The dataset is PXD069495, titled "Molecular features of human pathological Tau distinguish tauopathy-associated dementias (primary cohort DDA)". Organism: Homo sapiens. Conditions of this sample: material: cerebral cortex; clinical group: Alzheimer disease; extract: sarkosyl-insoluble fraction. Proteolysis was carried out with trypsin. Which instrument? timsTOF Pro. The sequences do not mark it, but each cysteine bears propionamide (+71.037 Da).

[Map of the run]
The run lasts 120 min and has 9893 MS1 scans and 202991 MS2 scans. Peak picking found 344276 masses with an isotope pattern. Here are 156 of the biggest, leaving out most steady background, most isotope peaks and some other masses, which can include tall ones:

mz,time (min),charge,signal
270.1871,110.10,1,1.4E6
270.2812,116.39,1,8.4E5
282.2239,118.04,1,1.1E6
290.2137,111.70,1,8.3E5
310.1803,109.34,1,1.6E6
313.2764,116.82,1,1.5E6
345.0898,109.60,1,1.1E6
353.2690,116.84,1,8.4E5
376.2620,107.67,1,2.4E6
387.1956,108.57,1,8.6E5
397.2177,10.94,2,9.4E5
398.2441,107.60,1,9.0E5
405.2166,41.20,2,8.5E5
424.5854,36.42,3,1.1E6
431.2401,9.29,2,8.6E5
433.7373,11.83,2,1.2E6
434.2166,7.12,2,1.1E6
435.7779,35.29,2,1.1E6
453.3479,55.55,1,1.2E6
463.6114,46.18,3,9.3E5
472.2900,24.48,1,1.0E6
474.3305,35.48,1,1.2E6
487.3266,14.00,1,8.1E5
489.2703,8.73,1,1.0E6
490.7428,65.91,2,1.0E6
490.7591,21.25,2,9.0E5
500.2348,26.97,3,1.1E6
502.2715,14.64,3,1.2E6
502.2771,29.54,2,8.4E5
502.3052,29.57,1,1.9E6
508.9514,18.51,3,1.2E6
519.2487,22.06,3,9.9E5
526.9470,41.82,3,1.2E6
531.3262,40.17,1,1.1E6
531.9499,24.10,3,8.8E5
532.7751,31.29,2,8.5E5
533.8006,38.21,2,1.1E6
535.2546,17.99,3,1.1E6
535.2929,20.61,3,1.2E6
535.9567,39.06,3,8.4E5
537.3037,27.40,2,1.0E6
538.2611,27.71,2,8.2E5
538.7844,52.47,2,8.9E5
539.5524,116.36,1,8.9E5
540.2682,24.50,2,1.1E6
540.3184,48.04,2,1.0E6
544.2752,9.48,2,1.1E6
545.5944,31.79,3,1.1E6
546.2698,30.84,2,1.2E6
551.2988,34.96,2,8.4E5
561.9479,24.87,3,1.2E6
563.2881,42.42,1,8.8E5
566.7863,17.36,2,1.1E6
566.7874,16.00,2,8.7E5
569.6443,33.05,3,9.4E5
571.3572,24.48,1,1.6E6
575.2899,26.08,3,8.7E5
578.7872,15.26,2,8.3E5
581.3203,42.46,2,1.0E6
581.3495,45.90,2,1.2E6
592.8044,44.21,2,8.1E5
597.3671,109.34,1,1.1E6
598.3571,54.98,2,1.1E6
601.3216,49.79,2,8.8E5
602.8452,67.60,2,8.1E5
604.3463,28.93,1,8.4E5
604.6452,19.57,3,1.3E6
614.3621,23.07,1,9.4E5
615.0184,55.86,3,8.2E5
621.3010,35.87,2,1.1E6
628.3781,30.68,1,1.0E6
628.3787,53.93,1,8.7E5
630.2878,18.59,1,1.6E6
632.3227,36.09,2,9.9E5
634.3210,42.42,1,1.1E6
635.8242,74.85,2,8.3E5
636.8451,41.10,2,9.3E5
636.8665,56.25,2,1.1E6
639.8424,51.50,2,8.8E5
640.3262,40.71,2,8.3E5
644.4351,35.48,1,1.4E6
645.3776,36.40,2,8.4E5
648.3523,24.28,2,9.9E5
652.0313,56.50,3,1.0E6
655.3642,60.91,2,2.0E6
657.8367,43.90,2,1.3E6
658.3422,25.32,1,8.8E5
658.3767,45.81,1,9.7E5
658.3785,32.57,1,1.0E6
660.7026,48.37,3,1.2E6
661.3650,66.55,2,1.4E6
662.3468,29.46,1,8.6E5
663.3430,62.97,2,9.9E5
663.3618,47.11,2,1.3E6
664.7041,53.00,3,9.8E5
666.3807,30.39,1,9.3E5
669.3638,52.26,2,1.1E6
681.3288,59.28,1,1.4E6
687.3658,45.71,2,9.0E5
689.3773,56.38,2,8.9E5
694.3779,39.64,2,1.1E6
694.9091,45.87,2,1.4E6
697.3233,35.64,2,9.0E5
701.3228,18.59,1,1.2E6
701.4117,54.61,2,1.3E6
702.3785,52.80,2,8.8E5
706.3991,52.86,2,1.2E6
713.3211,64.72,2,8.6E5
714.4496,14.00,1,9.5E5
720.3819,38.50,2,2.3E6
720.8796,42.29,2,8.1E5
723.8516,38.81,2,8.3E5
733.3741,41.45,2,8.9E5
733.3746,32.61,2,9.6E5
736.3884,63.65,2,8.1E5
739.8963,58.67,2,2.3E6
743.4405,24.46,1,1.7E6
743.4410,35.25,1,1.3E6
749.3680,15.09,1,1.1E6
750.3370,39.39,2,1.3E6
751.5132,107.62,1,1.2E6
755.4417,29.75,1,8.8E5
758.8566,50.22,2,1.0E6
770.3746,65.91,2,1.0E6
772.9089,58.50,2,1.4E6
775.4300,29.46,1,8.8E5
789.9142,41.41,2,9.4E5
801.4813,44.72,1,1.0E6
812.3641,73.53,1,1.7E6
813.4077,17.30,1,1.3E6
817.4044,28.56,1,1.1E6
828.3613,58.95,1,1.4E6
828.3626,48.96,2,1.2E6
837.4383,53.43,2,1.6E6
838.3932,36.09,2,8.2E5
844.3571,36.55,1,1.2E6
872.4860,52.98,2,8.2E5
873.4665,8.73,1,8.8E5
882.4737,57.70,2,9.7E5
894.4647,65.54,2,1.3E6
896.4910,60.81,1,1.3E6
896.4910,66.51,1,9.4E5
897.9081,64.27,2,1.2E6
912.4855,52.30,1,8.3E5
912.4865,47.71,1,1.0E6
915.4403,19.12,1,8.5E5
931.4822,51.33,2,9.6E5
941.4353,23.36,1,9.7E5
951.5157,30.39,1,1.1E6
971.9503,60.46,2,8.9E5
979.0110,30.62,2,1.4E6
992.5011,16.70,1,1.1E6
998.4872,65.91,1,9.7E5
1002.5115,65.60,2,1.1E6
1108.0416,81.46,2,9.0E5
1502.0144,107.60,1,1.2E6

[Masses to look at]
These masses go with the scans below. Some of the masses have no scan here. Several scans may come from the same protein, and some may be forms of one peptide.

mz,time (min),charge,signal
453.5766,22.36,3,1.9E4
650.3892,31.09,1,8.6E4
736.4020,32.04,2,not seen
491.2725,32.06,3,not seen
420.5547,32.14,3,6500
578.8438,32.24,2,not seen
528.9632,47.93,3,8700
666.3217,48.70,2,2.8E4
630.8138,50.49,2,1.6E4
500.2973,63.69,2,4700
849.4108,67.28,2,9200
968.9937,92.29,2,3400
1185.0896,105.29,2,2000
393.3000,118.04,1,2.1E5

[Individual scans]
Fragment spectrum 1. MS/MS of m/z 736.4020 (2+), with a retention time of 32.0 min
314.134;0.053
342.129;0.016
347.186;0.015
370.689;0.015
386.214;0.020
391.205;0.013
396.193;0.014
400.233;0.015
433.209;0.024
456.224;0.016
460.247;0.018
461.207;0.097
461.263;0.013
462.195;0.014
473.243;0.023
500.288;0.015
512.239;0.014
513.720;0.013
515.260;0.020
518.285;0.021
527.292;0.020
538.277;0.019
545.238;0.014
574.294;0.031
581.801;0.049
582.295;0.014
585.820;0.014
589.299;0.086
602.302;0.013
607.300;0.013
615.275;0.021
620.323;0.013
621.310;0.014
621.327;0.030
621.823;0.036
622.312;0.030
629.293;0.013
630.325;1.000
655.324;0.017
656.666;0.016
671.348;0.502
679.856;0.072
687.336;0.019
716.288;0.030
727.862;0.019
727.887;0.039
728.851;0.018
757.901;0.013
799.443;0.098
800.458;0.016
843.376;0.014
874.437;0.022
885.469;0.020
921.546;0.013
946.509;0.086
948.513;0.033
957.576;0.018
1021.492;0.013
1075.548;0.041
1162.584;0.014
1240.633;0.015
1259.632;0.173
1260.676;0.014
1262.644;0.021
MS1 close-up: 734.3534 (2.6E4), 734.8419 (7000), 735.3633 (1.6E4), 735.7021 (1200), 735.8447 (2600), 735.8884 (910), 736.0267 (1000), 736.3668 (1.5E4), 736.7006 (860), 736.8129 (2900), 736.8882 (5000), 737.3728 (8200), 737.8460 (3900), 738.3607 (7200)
Leading candidate: IVPSEFKPTSPNR
Est. probability: 99%
From: Electrogenic sodium bicarbonate cotransporter 1 (SLC4A4, Q9Y6R1)
Peak labels: {"internal PSE": 314.134, "y3": 386.214, "y4-NH3": 456.224, "y4": 473.243, "b9^2+": 500.288, "y9^2+": 538.277, "y5": 574.294, "y10^2+": 581.801, "internal PSEFK": 589.299, "y11-H2O^2+": 621.310, "y11^2+": 630.325, "y6": 671.348, "y12^2+": 679.856, "prec-NH3^2+": 727.887, "y7": 799.443, "y8": 946.509, "y9": 1075.548, "y10": 1162.584, "y11": 1259.632}

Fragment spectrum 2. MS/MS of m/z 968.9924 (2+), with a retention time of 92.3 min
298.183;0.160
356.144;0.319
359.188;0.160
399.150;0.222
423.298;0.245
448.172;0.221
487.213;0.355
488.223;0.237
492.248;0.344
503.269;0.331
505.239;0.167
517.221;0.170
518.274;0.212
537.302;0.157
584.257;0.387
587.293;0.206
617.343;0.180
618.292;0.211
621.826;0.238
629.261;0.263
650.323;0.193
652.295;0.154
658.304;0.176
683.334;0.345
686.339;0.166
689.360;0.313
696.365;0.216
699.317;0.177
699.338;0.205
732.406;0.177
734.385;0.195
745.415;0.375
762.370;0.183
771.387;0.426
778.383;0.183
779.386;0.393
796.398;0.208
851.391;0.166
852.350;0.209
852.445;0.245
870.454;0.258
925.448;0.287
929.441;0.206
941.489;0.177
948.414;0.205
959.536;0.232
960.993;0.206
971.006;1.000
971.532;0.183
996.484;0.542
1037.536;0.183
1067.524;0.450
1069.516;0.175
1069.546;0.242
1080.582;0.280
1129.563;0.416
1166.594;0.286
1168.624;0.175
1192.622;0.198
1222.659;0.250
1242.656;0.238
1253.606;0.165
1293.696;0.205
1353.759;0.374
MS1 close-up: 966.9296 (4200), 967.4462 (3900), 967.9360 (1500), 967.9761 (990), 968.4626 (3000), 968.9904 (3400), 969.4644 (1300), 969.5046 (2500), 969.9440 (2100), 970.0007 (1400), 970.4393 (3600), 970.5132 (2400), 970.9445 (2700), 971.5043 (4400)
Leading candidate: TN[Deamidated]GSSPLLVAAFGACSLTR
Est. probability: 85%
From: ATP-dependent (S)-NAD(P)H-hydrate dehydratase (NAXD, Q8IW45)
Peak labels: {"b5": 448.172, "y5": 650.323, "b7": 658.304, "y14^2+": 745.415, "b8": 771.387, "y7": 778.383, "b9-H2O": 852.445, "b9": 870.454, "y8": 925.448, "b10": 941.489, "y9": 996.484, "y10": 1067.524, "y11": 1166.594}

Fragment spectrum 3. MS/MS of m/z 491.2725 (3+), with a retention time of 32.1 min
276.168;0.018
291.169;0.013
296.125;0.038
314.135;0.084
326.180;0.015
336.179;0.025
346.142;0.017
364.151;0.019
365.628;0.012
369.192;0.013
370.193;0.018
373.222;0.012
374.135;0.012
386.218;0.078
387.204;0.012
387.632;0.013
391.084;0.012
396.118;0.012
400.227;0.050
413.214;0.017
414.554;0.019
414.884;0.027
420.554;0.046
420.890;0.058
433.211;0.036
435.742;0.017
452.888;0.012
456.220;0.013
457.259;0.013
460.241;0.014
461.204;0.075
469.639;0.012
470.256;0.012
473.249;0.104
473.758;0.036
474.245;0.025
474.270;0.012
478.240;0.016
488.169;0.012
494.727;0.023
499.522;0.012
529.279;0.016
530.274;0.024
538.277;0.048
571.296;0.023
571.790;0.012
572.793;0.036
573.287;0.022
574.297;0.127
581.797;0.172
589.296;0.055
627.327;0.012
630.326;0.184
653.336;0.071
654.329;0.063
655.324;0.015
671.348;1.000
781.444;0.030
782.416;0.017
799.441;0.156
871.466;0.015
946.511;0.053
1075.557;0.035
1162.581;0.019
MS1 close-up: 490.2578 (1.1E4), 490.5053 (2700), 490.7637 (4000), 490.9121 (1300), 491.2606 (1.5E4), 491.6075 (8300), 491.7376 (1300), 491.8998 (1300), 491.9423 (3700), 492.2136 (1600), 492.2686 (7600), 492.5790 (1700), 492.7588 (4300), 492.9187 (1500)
Same neutral mass as scan 1, at another charge and at about the same time. Shared peaks include scan 1's y6, y7, y8, y9, y9^2+, y10, y10^2+ and y11^2+.
Leading candidate: IVPSEFKPTSPNR
Est. probability: 99%
From: Electrogenic sodium bicarbonate cotransporter 1 (SLC4A4, Q9Y6R1)
Peak labels: {"internal PSE-H2O": 296.125, "internal PSE": 314.135, "y6^2+": 336.179, "internal SEF-H2O": 346.142, "internal SEF": 364.151, "y3-NH3": 369.192, "internal FKP": 373.222, "y3": 386.218, "y7^2+": 400.227, "y11^3+": 420.554, "y11^3+ isotope": 420.890, "y4-NH3": 456.220, "internal PSEF": 461.204, "y4": 473.249, "y8^2+": 473.758, "internal FKPT": 474.270, "y9-H2O^2+": 529.279, "y9^2+": 538.277, "y10-H2O^2+": 572.793, "y10-NH3^2+": 573.287, "y5": 574.297, "y10^2+": 581.797, "internal PSEFK": 589.296, "y11^2+": 630.326, "y6-H2O": 653.336, "y6-NH3": 654.329, "y6": 671.348, "y7-H2O": 781.444, "y7-NH3": 782.416, "y7": 799.441, "y8": 946.511, "y9": 1075.557, "y10": 1162.581}

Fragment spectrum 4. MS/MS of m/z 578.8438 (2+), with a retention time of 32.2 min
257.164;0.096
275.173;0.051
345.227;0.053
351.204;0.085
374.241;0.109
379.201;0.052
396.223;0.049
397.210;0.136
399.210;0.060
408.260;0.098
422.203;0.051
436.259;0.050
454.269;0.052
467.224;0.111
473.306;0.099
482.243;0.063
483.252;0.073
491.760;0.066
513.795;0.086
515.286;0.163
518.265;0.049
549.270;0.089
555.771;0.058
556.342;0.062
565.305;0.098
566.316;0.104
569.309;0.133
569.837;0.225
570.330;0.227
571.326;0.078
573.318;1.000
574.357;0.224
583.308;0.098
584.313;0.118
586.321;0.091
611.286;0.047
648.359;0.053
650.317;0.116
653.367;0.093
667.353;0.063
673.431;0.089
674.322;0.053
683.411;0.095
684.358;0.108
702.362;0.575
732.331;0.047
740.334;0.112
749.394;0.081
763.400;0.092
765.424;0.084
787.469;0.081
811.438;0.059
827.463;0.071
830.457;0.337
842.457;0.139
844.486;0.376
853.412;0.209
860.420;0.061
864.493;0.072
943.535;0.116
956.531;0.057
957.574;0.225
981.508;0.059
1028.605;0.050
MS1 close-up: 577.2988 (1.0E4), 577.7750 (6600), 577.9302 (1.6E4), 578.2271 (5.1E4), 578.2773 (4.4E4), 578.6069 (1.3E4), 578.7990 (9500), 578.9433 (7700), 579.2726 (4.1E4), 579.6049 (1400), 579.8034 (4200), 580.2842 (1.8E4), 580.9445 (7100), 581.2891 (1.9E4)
Leading candidate: QALGNVTVVQK
Est. probability: 99%
From: ATP-dependent (S)-NAD(P)H-hydrate dehydratase (NAXD, Q8IW45)
Peak labels: {"y2": 275.173, "y3": 374.241, "b5-NH3": 467.224, "y4": 473.306, "y5-H2O": 556.342, "b6-H2O": 565.305, "prec-H2O^2+": 569.837, "prec-NH3^2+": 570.330, "y5": 574.357, "b6": 583.308, "b7-NH3": 667.353, "y6": 673.431, "b7": 684.358, "b8-H2O": 765.424, "y7": 787.469, "y8-NH3": 827.463, "y8": 844.486, "b9-H2O": 864.493, "y9": 957.574, "y10": 1028.605}

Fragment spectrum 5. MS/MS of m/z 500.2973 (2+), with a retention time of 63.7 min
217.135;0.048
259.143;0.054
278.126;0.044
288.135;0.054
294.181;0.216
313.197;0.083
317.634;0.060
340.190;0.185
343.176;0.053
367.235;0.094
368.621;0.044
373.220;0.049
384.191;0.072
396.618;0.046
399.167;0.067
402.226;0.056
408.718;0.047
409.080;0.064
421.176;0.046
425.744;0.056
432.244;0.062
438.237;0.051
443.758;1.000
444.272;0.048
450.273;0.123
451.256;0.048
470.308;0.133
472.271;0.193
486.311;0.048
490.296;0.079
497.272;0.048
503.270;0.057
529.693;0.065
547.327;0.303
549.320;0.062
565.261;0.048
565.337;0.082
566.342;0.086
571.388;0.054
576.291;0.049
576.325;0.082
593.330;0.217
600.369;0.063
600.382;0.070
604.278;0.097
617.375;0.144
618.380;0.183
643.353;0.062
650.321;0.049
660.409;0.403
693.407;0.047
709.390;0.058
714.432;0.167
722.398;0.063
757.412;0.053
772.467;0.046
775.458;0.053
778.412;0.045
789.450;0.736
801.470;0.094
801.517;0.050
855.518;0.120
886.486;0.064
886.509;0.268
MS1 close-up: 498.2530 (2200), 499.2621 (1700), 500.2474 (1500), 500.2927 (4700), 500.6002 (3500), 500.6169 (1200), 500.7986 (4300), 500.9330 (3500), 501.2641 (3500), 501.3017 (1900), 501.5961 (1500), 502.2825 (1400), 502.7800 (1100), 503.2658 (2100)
Leading candidate: LPELGPVFK
Est. probability: 99%
From: SCY1-like protein 2 (SCYL2, Q6P3W7)
Peak labels: {"y2": 294.181, "b3": 340.190, "internal LGPV": 367.235, "y8^2+": 443.758, "y4": 490.296, "y5": 547.327, "internal PELGPV": 593.330, "y6": 660.409, "y7": 789.450, "y8": 886.509}

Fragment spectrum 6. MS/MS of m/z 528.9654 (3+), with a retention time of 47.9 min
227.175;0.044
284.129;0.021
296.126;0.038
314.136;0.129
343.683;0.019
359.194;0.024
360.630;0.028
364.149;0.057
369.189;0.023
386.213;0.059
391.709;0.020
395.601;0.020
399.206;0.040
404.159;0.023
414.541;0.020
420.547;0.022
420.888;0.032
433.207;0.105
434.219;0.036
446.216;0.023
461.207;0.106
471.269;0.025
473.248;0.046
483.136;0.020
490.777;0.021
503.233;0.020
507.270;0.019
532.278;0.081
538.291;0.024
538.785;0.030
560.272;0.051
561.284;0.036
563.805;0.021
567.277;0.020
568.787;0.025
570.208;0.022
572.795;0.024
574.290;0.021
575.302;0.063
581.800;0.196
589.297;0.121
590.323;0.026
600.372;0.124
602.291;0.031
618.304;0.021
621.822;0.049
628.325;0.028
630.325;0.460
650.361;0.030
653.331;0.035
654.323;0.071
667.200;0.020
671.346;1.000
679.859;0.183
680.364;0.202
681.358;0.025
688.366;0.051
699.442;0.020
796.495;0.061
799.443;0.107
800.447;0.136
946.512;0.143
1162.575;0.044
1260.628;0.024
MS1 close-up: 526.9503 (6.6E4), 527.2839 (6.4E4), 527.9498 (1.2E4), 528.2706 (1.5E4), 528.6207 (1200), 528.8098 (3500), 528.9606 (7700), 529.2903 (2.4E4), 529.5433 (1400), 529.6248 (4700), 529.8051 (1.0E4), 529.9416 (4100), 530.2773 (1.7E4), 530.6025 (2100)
Compared with scan 3, this peptide measures about 113.08 Da heavier. Shared peaks include scan 3's y4, y5, y6, y7, y8, y10, y10^2+ and y11^2+.
Leading candidate: LIVPSEFKPTSPNR
Est. probability: 99%
From: Electrogenic sodium bicarbonate cotransporter 1 (SLC4A4, Q9Y6R1)
Peak labels: {"b2": 227.175, "internal PSE-H2O": 296.126, "internal PSE": 314.136, "internal SEF": 364.149, "y3-NH3": 369.189, "y3": 386.213, "y7-NH3^2+": 391.709, "internal PSEF": 461.207, "y4": 473.248, "y9^2+": 538.291, "y10-H2O^2+": 572.795, "y5": 574.290, "y10^2+": 581.800, "internal PSEFK": 589.297, "y11-NH3^2+": 621.822, "y11^2+": 630.325, "y6-H2O": 653.331, "y6-NH3": 654.323, "y6": 671.346, "y12^2+": 679.859, "y12^2+ isotope": 680.364, "y7": 799.443, "y8": 946.512, "y10": 1162.575}

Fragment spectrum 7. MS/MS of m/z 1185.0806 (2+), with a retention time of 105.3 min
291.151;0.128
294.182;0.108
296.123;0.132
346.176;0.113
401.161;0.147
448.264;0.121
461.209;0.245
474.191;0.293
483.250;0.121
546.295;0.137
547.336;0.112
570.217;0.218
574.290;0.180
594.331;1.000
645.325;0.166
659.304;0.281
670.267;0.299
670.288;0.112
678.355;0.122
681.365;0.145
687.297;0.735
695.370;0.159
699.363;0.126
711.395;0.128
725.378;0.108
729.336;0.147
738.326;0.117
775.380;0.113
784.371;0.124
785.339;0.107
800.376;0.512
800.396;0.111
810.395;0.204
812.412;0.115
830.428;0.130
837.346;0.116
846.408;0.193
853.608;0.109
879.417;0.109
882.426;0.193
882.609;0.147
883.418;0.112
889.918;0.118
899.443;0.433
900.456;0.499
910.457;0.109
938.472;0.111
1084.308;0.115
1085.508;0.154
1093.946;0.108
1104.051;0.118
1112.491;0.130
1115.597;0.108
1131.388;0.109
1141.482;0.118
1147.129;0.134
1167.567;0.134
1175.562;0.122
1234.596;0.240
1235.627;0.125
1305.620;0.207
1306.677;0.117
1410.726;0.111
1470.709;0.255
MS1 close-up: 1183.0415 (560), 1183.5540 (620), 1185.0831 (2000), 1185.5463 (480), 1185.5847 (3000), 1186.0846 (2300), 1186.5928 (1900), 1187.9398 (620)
Leading candidate: DAEASNVLVGEVDFLDTPFIAF
Est. probability: 90%
From: Electrogenic sodium bicarbonate cotransporter 1 (SLC4A4, Q9Y6R1)
Peak labels: {"internal TPF": 346.176, "b5": 474.191, "b6-H2O": 570.217, "y5": 594.331, "b7-NH3": 670.267, "b7": 687.297, "y6": 695.370, "b8": 800.376, "y7": 810.395, "b9-NH3": 882.426, "b9": 899.443, "b10-H2O": 938.472, "b11": 1085.508, "b12-NH3": 1167.567, "y13": 1470.709}

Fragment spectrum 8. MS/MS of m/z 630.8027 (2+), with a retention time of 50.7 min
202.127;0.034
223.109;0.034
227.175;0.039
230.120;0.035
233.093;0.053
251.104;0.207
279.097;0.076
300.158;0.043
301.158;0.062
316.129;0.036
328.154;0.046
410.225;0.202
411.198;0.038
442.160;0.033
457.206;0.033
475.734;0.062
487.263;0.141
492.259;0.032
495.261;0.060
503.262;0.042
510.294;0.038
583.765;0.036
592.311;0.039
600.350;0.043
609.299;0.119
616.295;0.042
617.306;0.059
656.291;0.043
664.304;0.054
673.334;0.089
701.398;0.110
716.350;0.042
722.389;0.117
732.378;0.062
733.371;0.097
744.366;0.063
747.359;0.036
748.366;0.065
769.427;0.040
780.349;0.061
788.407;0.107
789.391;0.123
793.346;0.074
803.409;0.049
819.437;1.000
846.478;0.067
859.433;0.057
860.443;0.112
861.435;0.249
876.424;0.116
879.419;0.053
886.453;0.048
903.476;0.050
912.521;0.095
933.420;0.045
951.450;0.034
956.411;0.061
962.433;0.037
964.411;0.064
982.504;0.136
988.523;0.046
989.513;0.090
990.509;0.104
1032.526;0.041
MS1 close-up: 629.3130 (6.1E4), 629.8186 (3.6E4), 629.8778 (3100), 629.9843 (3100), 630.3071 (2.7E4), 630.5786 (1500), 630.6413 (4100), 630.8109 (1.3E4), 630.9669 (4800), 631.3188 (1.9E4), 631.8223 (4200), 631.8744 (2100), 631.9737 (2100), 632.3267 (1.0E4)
Leading candidate: DYYPINSNFK
Est. probability: 99%
From: Electrogenic sodium bicarbonate cotransporter 1 (SLC4A4, Q9Y6R1)
Peak labels: {"a2": 251.104, "b2": 279.097, "internal NSN": 316.129, "y7^2+": 410.225, "b3": 442.160, "y4": 495.261, "y5": 609.299, "internal PINSNF": 673.334, "y6": 722.389, "y7": 819.437, "y8": 982.504}

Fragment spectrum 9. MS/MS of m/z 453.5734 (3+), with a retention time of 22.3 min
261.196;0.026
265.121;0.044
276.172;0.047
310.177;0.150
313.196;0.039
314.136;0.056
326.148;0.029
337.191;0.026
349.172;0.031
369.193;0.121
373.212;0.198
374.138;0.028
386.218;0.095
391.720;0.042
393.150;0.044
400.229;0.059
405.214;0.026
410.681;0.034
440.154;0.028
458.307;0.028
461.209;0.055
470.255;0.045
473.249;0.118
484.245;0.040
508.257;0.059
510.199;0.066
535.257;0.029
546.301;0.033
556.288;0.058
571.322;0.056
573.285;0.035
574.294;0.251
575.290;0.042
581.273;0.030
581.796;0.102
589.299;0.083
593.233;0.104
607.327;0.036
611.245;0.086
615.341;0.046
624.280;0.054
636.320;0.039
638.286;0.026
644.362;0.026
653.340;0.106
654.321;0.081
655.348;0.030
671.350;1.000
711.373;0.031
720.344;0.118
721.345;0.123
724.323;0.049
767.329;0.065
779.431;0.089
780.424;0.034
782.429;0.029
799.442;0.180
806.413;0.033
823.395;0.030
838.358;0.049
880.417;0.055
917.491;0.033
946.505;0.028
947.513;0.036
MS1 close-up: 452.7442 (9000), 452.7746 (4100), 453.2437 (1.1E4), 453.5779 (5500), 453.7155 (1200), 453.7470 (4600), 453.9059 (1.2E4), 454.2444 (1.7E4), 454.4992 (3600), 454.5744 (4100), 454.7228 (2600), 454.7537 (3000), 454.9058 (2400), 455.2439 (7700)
Compared with scan 1, the neutral mass is about 113.09 Da lighter. Shared peaks include that scan's y3, y4, y5, y6, y7, y8 and y10^2+.
Leading candidate: VPSEFKPTSPNR
Est. probability: 99%
From: Electrogenic sodium bicarbonate cotransporter 1 (SLC4A4, Q9Y6R1)
Peak labels: {"internal FK": 276.172, "internal PSE": 314.136, "y3-NH3": 369.193, "y3": 386.218, "y7^2+": 400.229, "internal EFK": 405.214, "y4": 473.249, "y5-H2O": 556.288, "y10-NH3^2+": 573.285, "y5": 574.294, "y10^2+": 581.796, "internal PSEFK": 589.299, "y6-H2O": 653.340, "y6-NH3": 654.321, "y6": 671.350, "y7-NH3": 782.429, "y7": 799.442, "y8": 946.505}

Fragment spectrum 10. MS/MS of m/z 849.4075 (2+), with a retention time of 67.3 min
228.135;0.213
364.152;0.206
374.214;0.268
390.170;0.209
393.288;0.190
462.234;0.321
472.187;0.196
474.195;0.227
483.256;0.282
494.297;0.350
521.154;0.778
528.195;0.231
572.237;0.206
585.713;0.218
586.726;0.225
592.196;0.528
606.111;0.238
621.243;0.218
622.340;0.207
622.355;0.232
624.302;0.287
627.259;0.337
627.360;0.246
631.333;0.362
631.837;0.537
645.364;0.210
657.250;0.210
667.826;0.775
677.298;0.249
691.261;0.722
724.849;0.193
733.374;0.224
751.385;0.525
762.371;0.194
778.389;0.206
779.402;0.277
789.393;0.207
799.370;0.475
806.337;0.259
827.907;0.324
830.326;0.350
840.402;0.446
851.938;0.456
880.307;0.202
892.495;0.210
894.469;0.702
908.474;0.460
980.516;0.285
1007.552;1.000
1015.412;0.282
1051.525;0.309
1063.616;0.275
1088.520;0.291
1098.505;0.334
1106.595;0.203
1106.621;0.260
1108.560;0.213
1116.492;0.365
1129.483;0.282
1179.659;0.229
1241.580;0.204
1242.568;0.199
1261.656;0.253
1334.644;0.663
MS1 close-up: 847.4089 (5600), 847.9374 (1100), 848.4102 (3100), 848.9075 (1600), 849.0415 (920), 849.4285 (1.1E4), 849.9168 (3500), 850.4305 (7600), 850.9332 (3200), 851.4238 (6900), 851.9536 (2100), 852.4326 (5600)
Leading candidate: M[Oxidation]EDEAVLDR[Deamidated]GASFLK
Est. probability: 40%
From: Electrogenic sodium bicarbonate cotransporter 1 (SLC4A4, Q9Y6R1), if the peptide is right
Peak labels: {"y4": 494.297, "b4": 521.154, "b5-CH4SO": 528.195, "b5": 592.196, "y6": 622.355, "b6-CH4SO": 627.259, "b6": 691.261, "prec-H2O^2+": 840.402, "y8": 894.469, "y9": 1007.552, "y10": 1106.621}

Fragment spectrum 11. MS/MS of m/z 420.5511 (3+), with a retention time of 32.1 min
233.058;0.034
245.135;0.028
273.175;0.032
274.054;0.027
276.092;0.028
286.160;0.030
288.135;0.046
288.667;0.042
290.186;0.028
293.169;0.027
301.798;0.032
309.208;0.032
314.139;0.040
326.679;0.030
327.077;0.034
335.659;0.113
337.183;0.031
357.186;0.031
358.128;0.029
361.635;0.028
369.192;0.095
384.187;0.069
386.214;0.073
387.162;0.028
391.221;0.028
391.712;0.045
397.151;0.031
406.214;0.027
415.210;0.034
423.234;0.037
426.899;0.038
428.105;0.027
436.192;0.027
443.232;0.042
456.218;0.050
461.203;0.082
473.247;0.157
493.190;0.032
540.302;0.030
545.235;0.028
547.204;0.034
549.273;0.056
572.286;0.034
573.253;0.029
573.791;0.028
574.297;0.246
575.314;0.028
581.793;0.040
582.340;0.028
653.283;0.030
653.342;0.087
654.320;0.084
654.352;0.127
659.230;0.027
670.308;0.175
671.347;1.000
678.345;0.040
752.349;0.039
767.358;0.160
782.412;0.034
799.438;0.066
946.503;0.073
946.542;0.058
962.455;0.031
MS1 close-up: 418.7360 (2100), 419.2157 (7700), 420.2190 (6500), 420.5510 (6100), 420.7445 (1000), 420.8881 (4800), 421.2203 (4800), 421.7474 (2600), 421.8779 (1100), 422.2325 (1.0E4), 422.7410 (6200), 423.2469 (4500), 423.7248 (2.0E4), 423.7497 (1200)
Compared with scan 9, this peptide measures about 99.07 Da lighter. The peaks in common include that scan's y3, y4, y5, y6, y7, y8 and y10^2+.
Leading candidate: PSEFKPTSPNR
Est. probability: 99%
From: Electrogenic sodium bicarbonate cotransporter 1 (SLC4A4, Q9Y6R1)
Peak labels: {"b3": 314.139, "y3-NH3": 369.192, "y3": 386.214, "y7-H2O^2+": 391.221, "y7-NH3^2+": 391.712, "y4-NH3": 456.218, "b4": 461.203, "y4": 473.247, "y5": 574.297, "y10^2+": 581.793, "y6-H2O": 653.342, "y6-NH3": 654.320, "y6": 671.347, "y7-NH3": 782.412, "y7": 799.438, "y8": 946.503}

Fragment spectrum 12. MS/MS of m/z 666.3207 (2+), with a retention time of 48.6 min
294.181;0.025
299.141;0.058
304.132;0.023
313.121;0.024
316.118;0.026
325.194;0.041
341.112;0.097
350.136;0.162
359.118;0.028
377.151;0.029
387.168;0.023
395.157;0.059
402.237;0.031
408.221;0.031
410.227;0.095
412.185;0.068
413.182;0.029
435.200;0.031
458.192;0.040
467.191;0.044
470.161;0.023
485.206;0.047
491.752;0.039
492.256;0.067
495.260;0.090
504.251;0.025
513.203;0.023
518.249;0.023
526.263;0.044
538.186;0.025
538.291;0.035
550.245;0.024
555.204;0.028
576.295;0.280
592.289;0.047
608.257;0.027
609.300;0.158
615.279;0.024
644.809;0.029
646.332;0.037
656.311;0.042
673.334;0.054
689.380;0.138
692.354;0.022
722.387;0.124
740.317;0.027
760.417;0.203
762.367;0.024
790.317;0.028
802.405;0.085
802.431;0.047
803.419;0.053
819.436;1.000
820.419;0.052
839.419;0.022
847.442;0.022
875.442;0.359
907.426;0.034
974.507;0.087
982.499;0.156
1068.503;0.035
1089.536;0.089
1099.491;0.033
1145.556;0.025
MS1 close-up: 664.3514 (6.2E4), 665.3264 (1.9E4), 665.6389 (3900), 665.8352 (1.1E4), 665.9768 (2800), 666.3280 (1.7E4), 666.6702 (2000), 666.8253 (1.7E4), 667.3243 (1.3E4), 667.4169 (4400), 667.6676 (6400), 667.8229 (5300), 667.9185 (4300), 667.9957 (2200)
Compared with scan 8, the neutral mass is about 71.04 Da heavier. The peaks in common include that scan's y4, y5, y6, y7, y7^2+ and y8. Moved by the same mass: that scan's b2 to 350.136 (b3 here), b3 to 513.203 (b4 here).
Leading candidate: ADYYPINSNFK
Est. probability: 99%
From: Electrogenic sodium bicarbonate cotransporter 1 (SLC4A4, Q9Y6R1)
Peak labels: {"y2": 294.181, "b3": 350.136, "y3": 408.221, "y7^2+": 410.227, "a4": 485.206, "y8^2+": 491.752, "y4": 495.260, "b4": 513.203, "internal PINSN": 526.263, "y5": 609.300, "internal PINSNF": 673.334, "y6": 722.387, "y7-NH3": 802.405, "y7": 819.436, "y8": 982.499, "y9": 1145.556}

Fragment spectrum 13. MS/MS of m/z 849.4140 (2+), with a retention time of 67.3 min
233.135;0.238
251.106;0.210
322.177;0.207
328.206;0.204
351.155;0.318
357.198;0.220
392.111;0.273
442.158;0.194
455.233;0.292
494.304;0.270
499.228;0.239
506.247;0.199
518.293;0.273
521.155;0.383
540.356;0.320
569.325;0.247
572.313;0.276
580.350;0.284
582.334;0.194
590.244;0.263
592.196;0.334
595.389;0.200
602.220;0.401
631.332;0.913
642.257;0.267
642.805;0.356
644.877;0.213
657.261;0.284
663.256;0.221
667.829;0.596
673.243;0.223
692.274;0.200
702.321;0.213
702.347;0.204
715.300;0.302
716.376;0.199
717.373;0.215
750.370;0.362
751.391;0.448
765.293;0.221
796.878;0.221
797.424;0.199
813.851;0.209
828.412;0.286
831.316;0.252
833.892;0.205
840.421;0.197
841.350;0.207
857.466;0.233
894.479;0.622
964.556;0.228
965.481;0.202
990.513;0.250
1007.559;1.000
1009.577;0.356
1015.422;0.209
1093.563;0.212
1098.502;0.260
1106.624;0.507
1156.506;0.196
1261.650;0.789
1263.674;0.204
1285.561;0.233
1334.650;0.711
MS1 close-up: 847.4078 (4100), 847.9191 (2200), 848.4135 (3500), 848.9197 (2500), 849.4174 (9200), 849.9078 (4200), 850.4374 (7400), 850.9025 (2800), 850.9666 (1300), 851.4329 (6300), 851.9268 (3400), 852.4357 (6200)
Leading candidate: M[Oxidation]EDEAVLDR[Deamidated]GASFLK
Est. probability: 35%
From: Electrogenic sodium bicarbonate cotransporter 1 (SLC4A4, Q9Y6R1), if the peptide is right
Peak labels: {"b3": 392.111, "y4": 494.304, "b4": 521.155, "b5": 592.196, "b6-H2O": 673.243, "prec-H2O^2+": 840.421, "y8": 894.479, "y9-NH3": 990.513, "y9": 1007.559, "y10": 1106.624}

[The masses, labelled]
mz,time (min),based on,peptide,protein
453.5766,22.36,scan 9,VPSEFKPTSPNR,SLC4A4
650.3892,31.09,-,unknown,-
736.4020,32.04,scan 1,IVPSEFKPTSPNR,SLC4A4
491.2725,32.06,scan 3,IVPSEFKPTSPNR,SLC4A4
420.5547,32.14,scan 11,PSEFKPTSPNR,SLC4A4
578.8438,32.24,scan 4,QALGNVTVVQK,NAXD
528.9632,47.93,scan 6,LIVPSEFKPTSPNR,SLC4A4
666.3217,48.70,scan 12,ADYYPINSNFK,SLC4A4
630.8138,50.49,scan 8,DYYPINSNFK,SLC4A4
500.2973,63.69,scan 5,LPELGPVFK,SCYL2
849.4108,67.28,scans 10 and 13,M[Oxidation]EDEAVLDR[Deamidated]GASFLK (only a guess),"SLC4A4, if the peptide is right"
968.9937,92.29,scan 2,TN[Deamidated]GSSPLLVAAFGACSLTR,NAXD
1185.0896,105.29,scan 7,DAEASNVLVGEVDFLDTPFIAF,SLC4A4
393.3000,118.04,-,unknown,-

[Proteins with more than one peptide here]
- Scans 1, 3, 6, 7, 8, 9, 11 and 12: 7 peptides of Electrogenic sodium bicarbonate cotransporter 1 (SLC4A4, Q9Y6R1). These scans cover residues 281-302, 608-618 and 753-766 of its 1079 residues. Scans 10 and 13 may belong here too.
- Scans 2 and 4: 2 peptides of ATP-dependent (S)-NAD(P)H-hydrate dehydratase (NAXD, Q8IW45). These scans cover residues 236-246 and 296-314 of its 347 residues.